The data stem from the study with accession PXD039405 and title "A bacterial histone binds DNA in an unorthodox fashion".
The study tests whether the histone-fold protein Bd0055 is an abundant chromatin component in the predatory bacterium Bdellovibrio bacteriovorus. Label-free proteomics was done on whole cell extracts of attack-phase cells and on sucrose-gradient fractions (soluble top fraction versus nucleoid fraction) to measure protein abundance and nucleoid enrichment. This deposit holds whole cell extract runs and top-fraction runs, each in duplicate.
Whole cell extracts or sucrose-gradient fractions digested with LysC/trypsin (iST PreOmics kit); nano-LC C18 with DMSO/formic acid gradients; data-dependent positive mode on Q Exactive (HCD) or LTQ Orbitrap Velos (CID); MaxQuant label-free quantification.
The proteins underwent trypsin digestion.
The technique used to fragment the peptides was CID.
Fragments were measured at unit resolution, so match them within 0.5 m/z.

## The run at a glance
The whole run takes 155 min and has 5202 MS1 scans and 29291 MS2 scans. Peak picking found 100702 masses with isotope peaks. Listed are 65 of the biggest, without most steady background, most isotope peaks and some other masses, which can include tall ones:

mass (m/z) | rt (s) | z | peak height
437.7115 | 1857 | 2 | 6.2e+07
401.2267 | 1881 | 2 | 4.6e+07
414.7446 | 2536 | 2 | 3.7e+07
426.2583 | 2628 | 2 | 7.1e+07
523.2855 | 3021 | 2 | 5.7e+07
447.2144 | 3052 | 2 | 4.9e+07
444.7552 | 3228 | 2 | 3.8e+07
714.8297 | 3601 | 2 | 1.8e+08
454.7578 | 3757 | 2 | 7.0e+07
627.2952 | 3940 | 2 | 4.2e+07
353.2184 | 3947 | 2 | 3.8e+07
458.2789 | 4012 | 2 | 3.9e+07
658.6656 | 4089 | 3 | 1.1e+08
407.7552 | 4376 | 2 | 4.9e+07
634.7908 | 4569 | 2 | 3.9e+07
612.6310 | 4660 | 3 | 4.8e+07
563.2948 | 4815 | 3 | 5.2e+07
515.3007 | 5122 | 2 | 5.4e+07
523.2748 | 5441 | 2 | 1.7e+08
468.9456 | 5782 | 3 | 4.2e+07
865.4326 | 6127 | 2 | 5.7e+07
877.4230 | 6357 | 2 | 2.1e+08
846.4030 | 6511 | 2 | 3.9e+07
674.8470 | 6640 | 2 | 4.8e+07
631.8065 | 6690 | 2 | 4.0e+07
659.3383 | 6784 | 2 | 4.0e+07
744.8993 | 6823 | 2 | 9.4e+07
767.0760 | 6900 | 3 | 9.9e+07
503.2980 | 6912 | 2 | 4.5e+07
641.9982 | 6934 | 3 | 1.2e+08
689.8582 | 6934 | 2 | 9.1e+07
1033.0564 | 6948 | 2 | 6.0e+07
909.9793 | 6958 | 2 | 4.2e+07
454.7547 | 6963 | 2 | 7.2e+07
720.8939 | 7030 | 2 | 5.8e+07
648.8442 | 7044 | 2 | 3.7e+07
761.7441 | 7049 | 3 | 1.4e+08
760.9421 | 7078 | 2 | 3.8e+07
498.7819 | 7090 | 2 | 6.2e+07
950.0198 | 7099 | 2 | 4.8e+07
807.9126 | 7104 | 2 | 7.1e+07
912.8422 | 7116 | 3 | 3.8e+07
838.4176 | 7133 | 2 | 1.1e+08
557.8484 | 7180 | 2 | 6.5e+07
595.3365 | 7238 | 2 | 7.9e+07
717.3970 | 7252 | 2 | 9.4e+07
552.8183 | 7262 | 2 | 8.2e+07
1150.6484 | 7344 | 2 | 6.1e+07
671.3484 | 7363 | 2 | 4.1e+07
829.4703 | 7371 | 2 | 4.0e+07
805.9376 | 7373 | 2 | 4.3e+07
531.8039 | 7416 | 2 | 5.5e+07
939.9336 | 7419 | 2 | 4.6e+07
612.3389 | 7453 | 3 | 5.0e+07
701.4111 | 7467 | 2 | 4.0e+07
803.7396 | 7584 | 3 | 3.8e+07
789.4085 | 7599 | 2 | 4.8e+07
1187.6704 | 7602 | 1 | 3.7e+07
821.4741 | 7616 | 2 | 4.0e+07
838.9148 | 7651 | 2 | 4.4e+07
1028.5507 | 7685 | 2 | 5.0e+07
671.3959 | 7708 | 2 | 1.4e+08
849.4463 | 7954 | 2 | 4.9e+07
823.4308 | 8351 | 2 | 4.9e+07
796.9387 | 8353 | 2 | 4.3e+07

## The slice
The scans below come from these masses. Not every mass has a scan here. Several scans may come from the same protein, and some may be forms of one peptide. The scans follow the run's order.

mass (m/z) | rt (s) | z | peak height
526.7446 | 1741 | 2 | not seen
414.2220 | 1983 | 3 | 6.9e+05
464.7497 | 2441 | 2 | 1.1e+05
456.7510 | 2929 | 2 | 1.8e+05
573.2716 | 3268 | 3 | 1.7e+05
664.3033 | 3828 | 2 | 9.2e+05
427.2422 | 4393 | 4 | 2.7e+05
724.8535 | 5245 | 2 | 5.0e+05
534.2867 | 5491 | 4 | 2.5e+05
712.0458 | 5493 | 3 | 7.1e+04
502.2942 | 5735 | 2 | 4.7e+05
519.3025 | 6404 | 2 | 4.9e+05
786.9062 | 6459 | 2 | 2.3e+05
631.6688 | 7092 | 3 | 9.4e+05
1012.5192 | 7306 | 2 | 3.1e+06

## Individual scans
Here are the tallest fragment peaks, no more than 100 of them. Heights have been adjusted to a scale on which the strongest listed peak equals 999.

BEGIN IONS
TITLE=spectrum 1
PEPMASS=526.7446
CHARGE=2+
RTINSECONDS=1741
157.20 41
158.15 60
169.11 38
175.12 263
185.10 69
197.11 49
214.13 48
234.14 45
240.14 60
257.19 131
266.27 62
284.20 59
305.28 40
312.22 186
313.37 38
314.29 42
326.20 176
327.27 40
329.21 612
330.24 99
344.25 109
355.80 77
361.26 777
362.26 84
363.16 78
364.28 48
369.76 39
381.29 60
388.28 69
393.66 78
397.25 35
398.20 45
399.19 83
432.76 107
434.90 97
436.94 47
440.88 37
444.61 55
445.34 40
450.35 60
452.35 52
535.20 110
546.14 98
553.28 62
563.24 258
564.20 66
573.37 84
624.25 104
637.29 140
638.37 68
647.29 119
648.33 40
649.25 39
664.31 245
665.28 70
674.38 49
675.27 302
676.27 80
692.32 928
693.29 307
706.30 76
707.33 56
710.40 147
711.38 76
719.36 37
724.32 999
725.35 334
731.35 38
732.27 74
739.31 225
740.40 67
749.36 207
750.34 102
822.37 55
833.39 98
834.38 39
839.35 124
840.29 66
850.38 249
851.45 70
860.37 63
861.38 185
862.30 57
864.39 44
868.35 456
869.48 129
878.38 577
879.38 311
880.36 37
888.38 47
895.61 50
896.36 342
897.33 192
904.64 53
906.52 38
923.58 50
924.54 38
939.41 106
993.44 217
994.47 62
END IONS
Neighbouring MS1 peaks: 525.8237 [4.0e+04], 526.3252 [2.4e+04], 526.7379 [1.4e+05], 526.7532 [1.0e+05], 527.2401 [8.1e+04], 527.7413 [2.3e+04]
First choice: RGDSFEGER
Probability correct: 0.90
Source protein: HD-GYP domain-containing protein (Bd1817, Q6MM30)
Ions assigned: 157.20 = y1-18, 158.15 = y1-17, 175.12 = y1, 197.11 = b2-17, 214.13 = b2, 312.22 = b3-17, 329.21 = b3, 344.25 = y3-17, 361.26 = y3, 362.26 = y3 iso1, 398.20 = b4-18, 399.19 = b4-17, 546.14 = b5-17, 563.24 = b5, 564.20 = b5 iso1, 637.29 = y5, 638.37 = y5 iso1, 664.31 = a6, 674.38 = b6-18, 675.27 = b6-17, 676.27 = b6-17 iso1, 692.32 = b6, 693.29 = b6 iso1, 706.30 = y6-18, 724.32 = y6, 725.35 = y6 iso1, 731.35 = b7-18, 732.27 = b7-17, 749.36 = b7, 750.34 = b7 iso1, 822.37 = y7-17, 839.35 = y7, 840.29 = y7 iso1, 850.38 = a8, 860.37 = b8-18, 861.38 = b8-17, 862.30 = b8-17 iso1, 878.38 = b8, 879.38 = b8 iso1, 896.36 = y8, 897.33 = y8 iso1

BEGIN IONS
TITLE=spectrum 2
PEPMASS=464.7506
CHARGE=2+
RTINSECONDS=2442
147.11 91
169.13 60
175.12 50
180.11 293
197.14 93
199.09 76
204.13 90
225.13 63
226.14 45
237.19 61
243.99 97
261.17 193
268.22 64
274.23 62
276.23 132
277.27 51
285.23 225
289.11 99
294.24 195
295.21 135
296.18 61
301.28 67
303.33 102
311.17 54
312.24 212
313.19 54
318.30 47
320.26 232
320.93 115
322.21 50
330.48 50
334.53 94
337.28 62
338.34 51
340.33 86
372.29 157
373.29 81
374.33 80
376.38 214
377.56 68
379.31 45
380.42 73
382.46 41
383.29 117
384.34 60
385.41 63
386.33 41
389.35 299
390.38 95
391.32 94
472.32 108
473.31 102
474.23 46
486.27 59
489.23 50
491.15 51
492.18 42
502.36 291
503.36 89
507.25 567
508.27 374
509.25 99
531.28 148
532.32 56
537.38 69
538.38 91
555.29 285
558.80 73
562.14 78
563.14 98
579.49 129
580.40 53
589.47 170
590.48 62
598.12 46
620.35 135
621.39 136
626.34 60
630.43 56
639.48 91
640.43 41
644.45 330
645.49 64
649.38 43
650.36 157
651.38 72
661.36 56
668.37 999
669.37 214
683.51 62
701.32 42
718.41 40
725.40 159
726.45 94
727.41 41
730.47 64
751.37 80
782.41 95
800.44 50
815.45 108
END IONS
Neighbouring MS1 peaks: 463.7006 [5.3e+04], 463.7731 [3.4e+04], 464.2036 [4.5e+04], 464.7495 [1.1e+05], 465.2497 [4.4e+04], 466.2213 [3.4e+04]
First choice: LM(+15.99)IDHVGK
Probability correct: 0.99
Source protein: HD-GYP domain-containing protein (Bd1817, Q6MM30)
Ions assigned: 147.11 = y1, 204.13 = y2, 261.17 = b2, 285.23 = y3-18, 303.33 = y3, 489.23 = b4, 537.38 = y5-18, 555.29 = y5, 626.34 = b5, 668.37 = y6, 669.37 = y6 iso1, 725.40 = b6, 726.45 = b6 iso1, 782.41 = b7, 815.45 = y7

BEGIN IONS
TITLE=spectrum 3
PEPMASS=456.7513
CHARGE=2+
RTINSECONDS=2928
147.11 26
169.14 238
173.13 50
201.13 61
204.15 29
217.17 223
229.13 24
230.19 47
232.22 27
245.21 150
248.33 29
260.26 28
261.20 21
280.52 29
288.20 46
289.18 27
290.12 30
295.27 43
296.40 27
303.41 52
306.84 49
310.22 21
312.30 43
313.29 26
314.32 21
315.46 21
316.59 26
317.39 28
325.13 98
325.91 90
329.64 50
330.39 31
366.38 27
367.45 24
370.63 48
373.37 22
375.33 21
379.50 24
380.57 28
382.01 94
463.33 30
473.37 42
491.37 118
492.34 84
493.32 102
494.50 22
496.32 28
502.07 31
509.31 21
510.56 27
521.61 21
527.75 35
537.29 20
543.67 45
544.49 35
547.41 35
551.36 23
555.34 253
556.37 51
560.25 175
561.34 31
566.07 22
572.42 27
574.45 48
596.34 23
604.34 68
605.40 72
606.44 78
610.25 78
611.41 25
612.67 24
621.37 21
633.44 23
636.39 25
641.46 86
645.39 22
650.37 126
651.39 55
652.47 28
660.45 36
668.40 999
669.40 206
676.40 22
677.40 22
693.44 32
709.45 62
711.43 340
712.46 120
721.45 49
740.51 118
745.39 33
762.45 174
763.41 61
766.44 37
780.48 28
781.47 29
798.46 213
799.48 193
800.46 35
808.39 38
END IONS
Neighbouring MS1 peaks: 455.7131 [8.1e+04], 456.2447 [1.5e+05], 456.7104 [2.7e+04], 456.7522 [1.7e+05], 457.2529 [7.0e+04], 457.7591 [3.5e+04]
Relative to scan 2, the neutral mass is about 16.00 Da lighter. Shared peaks include that scan's y1, y2, y5 and y6. Moved by the same mass: that scan's b2 to 245.21, b4 to 473.37, b5 to 610.25, b6 to 709.45, b7 to 766.44.
First choice: LMIDHVGK
Probability correct: 0.99
Source protein: HD-GYP domain-containing protein (Bd1817, Q6MM30)
Ions assigned: 147.11 = y1, 204.15 = y2, 217.17 = a2, 245.21 = b2, 473.37 = b4, 537.29 = y5-18, 555.34 = y5, 556.37 = y5 iso1, 610.25 = b5, 611.41 = b5 iso1, 650.37 = y6-18, 668.40 = y6, 669.40 = y6 iso1, 709.45 = b6, 766.44 = b7, 781.47 = y7-18, 799.48 = y7, 800.46 = y7 iso1

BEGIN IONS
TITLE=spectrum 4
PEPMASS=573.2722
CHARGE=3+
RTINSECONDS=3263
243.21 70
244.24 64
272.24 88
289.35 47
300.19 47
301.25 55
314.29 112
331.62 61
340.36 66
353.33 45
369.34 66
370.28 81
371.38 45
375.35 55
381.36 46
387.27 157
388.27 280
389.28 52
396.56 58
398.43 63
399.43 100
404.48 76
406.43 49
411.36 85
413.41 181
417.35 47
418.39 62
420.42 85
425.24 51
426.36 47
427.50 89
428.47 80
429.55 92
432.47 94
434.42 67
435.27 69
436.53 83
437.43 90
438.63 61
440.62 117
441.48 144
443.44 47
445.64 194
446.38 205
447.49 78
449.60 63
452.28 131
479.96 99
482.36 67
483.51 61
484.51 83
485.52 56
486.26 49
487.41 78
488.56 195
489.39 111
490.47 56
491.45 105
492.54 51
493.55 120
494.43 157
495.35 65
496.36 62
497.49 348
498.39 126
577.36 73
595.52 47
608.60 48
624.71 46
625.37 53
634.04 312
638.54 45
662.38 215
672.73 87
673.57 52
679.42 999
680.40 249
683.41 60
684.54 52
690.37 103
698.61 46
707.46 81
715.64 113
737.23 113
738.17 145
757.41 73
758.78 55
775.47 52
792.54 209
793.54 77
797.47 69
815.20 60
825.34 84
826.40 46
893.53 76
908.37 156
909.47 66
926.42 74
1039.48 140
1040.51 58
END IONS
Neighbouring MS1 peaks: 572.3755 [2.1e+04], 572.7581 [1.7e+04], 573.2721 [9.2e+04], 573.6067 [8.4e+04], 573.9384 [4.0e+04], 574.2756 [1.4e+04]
First choice: SNHHGEYTLINYNR
Probability correct: 0.99
Source protein: Aspartyl/glutamyl-tRNA(Asn/Gln) amidotransferase subunit B (gatB, P61341)
Ions assigned: 272.24 = y2-17, 413.41 = b7^2, 435.27 = y3-17, 452.28 = y3, 634.04 = b11^2, 662.38 = b6 or y5-17, 679.42 = y5, 680.40 = y5 iso1, 690.37 = y11^2, 715.64 = b12^2, 775.47 = y6-17, 792.54 = y6, 793.54 = y6 iso1, 825.34 = b7, 826.40 = b7 iso1, 893.53 = y7, 908.37 = b8-18, 909.47 = b8-18 iso1, 926.42 = b8, 1039.48 = b9, 1040.51 = b9 iso1

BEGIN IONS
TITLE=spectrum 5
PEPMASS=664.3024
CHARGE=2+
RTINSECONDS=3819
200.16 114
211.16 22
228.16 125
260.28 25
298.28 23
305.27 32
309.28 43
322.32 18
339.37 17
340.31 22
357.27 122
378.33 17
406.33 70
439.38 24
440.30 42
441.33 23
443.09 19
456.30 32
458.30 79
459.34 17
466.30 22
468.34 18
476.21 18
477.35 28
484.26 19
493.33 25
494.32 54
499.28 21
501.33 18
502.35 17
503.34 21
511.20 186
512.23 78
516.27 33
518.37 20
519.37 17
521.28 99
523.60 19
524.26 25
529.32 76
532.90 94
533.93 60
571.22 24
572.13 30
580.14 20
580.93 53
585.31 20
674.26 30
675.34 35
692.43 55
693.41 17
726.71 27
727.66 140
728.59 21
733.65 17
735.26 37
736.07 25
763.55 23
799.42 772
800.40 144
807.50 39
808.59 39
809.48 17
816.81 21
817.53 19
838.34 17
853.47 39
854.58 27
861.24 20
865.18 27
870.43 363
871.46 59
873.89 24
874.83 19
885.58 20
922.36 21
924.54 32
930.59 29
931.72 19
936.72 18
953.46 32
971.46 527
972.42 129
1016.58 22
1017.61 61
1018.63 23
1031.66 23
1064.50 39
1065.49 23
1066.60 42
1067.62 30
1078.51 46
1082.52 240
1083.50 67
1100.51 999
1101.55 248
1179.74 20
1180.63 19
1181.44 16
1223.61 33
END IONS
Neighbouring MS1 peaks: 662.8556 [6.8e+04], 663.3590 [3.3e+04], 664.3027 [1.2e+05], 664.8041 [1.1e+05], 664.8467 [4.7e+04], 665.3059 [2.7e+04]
First choice: NIETAYDDTTGK
Probability correct: 0.99
Source protein: HD-GYP domain-containing protein (Bd1817, Q6MM30)
Ions assigned: 200.16 = a2, 211.16 = b2-17, 228.16 = b2, 305.27 = y3, 340.31 = b3-17, 357.27 = b3, 406.33 = y4, 440.30 = b4-18, 458.30 = b4, 459.34 = b4 iso1, 503.34 = y5-18, 511.20 = b5-18, 521.28 = y5, 529.32 = b5, 675.34 = b6-17, 692.43 = b6, 693.41 = b6 iso1, 799.42 = y7, 800.40 = y7 iso1, 807.50 = b7, 853.47 = y8-17, 854.58 = y8-17 iso1, 870.43 = y8, 871.46 = y8 iso1, 922.36 = b8, 953.46 = y9-18, 971.46 = y9, 972.42 = y9 iso1, 1082.52 = y10-18, 1100.51 = y10, 1101.55 = y10 iso1

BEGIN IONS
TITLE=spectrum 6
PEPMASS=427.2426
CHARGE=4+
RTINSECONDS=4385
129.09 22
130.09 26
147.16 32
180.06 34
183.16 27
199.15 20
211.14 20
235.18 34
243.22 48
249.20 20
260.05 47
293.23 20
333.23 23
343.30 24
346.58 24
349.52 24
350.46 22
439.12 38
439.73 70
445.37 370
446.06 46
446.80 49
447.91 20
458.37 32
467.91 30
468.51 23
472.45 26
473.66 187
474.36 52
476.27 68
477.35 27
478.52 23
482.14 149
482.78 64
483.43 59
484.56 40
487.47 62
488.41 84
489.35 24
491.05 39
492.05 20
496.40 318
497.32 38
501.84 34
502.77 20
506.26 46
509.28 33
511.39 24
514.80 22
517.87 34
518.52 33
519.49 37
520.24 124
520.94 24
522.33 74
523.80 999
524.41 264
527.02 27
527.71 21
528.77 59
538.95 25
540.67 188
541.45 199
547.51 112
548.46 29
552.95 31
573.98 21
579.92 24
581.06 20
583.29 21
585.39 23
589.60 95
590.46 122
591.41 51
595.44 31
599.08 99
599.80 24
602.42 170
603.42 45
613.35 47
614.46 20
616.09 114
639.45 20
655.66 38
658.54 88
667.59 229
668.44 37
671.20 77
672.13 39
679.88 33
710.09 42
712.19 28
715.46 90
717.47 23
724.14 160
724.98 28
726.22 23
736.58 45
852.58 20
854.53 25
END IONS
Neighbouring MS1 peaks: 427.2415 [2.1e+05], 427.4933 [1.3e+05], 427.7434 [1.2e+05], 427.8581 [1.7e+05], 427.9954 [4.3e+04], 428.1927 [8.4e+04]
First choice: HPLQHIQHLNDILK
Probability correct: 0.99
Source protein: HD-GYP domain-containing protein (Bd1817, Q6MM30)
Ions assigned: 147.16 = y1, 235.18 = b2, 445.37 = b11^3, 476.27 = b4, 477.35 = b4 iso1, 488.41 = y4, 489.35 = y4 iso1, 496.40 = b8^2, 523.80 = y13^3, 547.51 = y9^2, 602.42 = y5, 603.42 = y5 iso1, 613.35 = b5, 614.46 = b5 iso1, 616.09 = y10^2, 658.54 = b11-18^2, 667.59 = b11^2, 715.46 = y6, 724.14 = b12^2, 852.58 = y7, 854.53 = b7

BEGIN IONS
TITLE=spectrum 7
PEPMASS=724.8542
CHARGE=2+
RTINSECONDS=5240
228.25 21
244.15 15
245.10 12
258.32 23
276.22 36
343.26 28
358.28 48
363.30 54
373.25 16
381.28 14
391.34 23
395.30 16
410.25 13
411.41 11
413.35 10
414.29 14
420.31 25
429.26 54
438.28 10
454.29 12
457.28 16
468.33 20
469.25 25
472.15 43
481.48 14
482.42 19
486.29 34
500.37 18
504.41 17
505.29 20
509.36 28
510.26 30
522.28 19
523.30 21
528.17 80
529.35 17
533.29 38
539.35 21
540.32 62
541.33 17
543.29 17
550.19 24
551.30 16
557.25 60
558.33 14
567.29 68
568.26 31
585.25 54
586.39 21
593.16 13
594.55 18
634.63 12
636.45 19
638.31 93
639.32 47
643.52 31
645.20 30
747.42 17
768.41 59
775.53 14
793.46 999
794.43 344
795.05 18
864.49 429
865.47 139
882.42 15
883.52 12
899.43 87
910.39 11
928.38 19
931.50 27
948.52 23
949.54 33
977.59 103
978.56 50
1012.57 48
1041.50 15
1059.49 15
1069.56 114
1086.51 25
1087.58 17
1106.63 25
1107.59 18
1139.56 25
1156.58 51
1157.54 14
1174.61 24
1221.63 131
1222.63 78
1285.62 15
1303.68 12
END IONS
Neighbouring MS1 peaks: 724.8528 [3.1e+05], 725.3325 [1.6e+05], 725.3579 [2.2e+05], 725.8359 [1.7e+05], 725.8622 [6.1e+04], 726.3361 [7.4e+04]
First choice: VQDELAPEGFSTR
Probability correct: 0.99
Source protein: Iron-sulfur cluster-binding protein (Bd2614, Q6MK02)
Ions assigned: 228.25 = b2, 276.22 = y2, 343.26 = b3, 363.30 = y3, 472.15 = b4, 510.26 = y4, 557.25 = a5, 585.25 = b5, 586.39 = b5 iso1, 638.31 = b6-18, 793.46 = y7, 794.43 = y7 iso1, 864.49 = y8, 977.59 = y9, 978.56 = y9 iso1, 1069.56 = b10-17, 1086.51 = b10, 1087.58 = b10 iso1, 1106.63 = y10, 1107.59 = y10 iso1, 1156.58 = b11-17, 1157.54 = b11-17 iso1, 1221.63 = y11, 1222.63 = y11 iso1

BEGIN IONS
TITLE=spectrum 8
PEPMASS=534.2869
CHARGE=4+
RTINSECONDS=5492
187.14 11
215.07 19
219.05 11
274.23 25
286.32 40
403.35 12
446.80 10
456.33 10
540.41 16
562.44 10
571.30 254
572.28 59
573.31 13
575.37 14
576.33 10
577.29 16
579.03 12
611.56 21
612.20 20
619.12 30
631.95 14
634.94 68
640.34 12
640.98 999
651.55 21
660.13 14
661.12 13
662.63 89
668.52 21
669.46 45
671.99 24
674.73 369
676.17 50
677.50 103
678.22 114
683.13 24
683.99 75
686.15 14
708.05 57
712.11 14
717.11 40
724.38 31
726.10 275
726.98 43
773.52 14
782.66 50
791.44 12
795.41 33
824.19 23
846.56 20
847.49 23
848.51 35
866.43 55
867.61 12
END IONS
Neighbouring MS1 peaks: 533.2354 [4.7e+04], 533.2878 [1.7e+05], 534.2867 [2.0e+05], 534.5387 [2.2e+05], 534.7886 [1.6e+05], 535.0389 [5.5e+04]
First choice: LTSVDEHGDRLNIIPAEVR
Probability correct: 0.99
Source protein: Iron-sulfur cluster-binding protein (Bd2614, Q6MK02)
Ions assigned: 286.32 = y5^2, 571.30 = y5, 572.28 = y5 iso1, 640.98 = y17^3, 669.46 = b12^2, 674.73 = y18^3, 726.10 = b13^2, 866.43 = b16^2

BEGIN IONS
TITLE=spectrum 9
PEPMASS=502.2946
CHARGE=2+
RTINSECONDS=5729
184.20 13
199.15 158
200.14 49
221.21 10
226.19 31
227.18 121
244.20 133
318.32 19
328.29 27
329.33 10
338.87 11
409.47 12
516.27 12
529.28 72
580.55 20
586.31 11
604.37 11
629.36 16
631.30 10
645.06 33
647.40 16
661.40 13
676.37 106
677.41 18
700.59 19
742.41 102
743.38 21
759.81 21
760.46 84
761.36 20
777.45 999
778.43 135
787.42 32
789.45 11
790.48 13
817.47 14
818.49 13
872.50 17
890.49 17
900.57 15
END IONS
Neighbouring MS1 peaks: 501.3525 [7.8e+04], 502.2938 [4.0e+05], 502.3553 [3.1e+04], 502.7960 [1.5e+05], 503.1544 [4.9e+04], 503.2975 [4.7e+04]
First choice: LITFEGVPK
Probability correct: 0.99
Source protein: HD-GYP domain-containing protein (Bd1817, Q6MM30)
Ions assigned: 199.15 = a2, 226.19 = y2-18, 227.18 = b2, 244.20 = y2, 328.29 = b3, 529.28 = y5, 604.37 = b5, 661.40 = b6, 676.37 = y6, 677.41 = y6 iso1, 742.41 = b7-18, 743.38 = b7-18 iso1, 760.46 = b7, 761.36 = b7 iso1, 777.45 = y7, 778.43 = y7 iso1

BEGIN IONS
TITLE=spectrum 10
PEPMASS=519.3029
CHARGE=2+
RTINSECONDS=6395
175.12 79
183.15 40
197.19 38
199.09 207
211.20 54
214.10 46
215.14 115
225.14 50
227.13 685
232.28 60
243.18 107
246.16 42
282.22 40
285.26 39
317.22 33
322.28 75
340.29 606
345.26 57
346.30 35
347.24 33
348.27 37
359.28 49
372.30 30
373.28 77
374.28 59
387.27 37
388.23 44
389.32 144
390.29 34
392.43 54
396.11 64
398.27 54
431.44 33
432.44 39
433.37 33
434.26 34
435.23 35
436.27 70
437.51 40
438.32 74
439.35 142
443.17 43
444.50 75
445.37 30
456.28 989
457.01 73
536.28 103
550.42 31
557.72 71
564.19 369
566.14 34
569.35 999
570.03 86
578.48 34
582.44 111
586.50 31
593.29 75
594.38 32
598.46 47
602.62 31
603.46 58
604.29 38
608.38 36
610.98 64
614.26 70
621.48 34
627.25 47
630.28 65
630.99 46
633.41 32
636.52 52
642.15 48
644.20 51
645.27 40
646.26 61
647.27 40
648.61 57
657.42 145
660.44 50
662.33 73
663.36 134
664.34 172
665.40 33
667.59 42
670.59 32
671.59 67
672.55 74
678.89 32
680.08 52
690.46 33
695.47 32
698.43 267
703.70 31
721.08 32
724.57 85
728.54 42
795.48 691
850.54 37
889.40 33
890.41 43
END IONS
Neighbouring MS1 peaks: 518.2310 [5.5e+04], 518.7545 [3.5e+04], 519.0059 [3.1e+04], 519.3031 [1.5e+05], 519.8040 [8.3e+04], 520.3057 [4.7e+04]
First choice: ELPELPIAR
Probability correct: 0.99
Source protein: Aspartyl/glutamyl-tRNA(Asn/Gln) amidotransferase subunit B (gatB, P61341)
Ions assigned: 175.12 = y1, 215.14 = a2, 225.14 = b2-18, 243.18 = b2, 246.16 = y2, 322.28 = b3-18, 340.29 = b3, 359.28 = y3, 389.32 = y7-18^2, 439.35 = y4-17, 456.28 = y4, 569.35 = y5, 582.44 = b5, 698.43 = y6, 795.48 = y7

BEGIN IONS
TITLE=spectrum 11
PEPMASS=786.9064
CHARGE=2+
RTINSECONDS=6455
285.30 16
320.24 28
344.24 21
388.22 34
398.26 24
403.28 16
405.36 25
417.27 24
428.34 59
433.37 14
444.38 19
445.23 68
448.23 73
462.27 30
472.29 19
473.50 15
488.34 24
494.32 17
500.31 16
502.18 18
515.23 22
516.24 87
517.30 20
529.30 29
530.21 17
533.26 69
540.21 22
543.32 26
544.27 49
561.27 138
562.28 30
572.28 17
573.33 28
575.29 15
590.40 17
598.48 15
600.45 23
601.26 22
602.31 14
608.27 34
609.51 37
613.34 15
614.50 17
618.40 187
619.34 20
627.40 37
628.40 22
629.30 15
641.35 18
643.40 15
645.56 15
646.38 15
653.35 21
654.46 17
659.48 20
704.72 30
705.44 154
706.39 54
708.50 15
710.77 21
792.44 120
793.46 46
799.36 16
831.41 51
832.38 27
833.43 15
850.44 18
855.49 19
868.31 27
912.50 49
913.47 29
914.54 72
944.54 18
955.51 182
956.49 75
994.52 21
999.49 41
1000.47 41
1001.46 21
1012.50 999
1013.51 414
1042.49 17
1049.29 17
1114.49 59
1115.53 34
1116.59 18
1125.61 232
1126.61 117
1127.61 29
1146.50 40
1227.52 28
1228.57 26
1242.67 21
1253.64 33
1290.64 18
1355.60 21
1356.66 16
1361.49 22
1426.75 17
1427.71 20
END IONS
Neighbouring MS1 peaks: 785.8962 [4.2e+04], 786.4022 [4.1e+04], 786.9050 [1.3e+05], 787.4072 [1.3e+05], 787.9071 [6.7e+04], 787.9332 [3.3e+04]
First choice: YGVQIGYSPNYLAK
Probability correct: 0.99
Source protein: Outer membrane protein beta-barrel domain-containing protein (Bd3061, Q6MIT7)
Ions assigned: 320.24 = b3, 448.23 = b4, 533.26 = a5, 543.32 = b5-18, 544.27 = b5-17, 561.27 = b5, 562.28 = b5 iso1, 600.45 = b6-18, 608.27 = y5, 618.40 = b6, 619.34 = b6 iso1, 627.40 = y11^2, 705.44 = y6, 706.39 = y6 iso1, 792.44 = y7, 793.46 = y7 iso1, 868.31 = b8, 955.51 = y8, 956.49 = y8 iso1, 994.52 = y9-18, 1012.50 = y9, 1013.51 = y9 iso1, 1125.61 = y10, 1126.61 = y10 iso1, 1242.67 = b11, 1253.64 = y11, 1355.60 = b12, 1356.66 = b12 iso1

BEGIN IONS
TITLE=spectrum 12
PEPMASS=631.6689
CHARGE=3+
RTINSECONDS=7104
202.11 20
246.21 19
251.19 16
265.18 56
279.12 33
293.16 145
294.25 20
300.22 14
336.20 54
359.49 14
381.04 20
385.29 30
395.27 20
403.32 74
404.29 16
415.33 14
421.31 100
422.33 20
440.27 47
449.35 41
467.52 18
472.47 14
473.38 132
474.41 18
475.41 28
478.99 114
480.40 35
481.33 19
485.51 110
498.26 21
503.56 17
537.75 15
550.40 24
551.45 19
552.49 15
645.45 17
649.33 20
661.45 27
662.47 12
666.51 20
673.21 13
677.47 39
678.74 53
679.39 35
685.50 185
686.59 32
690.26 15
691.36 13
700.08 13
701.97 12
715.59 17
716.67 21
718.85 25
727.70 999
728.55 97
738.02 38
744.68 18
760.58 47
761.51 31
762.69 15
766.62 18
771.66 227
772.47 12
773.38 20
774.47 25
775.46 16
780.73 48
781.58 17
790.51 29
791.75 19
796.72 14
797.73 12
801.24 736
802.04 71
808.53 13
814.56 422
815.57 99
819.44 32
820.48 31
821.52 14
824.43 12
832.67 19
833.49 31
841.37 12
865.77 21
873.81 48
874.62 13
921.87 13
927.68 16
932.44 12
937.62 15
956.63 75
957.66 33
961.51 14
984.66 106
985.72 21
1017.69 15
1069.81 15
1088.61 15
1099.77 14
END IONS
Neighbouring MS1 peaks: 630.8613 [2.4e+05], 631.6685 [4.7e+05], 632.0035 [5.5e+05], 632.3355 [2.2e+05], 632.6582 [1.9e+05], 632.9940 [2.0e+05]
First choice: unassigned

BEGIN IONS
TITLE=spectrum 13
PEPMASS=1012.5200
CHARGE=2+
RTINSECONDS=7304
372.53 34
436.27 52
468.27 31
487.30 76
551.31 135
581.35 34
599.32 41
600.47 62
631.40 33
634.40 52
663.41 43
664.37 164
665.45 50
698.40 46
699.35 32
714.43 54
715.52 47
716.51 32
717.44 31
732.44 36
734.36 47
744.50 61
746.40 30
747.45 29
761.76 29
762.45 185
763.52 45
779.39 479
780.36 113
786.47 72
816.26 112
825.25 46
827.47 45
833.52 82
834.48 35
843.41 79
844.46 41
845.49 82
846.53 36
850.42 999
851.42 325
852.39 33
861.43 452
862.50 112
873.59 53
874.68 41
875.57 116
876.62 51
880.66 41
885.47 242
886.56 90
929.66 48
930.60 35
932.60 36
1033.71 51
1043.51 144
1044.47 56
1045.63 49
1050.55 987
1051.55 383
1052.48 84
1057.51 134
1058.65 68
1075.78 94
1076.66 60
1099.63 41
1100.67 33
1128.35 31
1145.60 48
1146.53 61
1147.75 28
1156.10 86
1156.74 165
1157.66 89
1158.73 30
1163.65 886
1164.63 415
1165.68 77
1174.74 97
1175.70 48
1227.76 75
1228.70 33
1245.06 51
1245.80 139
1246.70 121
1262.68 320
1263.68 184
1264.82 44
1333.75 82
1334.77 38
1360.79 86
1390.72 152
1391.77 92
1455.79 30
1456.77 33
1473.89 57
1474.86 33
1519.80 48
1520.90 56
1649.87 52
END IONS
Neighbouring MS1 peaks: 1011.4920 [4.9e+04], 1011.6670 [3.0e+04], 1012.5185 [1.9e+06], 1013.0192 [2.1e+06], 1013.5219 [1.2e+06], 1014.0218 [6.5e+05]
First choice: no peptide assigned

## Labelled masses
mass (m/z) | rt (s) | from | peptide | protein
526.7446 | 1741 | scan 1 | RGDSFEGER | HD-GYP domain-containing protein (Q6MM30)
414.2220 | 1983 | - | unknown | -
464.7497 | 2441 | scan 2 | LM(+15.99)IDHVGK | HD-GYP domain-containing protein (Q6MM30)
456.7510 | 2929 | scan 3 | LMIDHVGK | HD-GYP domain-containing protein (Q6MM30)
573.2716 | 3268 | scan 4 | SNHHGEYTLINYNR | gatB
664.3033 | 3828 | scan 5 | NIETAYDDTTGK | HD-GYP domain-containing protein (Q6MM30)
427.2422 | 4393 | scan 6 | HPLQHIQHLNDILK | HD-GYP domain-containing protein (Q6MM30)
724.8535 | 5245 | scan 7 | VQDELAPEGFSTR | Iron-sulfur cluster-binding protein (Q6MK02)
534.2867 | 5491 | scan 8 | LTSVDEHGDRLNIIPAEVR | Iron-sulfur cluster-binding protein (Q6MK02)
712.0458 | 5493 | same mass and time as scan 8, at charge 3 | LTSVDEHGDRLNIIPAEVR | Iron-sulfur cluster-binding protein (Q6MK02)
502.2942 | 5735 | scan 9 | LITFEGVPK | HD-GYP domain-containing protein (Q6MM30)
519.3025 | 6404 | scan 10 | ELPELPIAR | gatB
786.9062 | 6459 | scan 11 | YGVQIGYSPNYLAK | Outer membrane protein beta-barrel domain-containing protein (Q6MIT7)
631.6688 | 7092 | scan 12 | unknown | -
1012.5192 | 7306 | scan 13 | unknown | -

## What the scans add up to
- Scans 1, 2, 3, 5, 6 and 9: 5 peptides of HD-GYP domain-containing protein (Bd1817, Q6MM30). These scans cover residues 35-43, 72-83, 270-278 and 285-306 of its 308 residues.
- Scans 4 and 10: 2 peptides of Aspartyl/glutamyl-tRNA(Asn/Gln) amidotransferase subunit B (gatB, P61341). These scans cover residues 133-146 and 294-302 of its 477 residues.
- Scans 7 and 8: 2 peptides of Iron-sulfur cluster-binding protein (Bd2614, Q6MK02). These scans cover residues 9-27 and 445-457 of its 468 residues.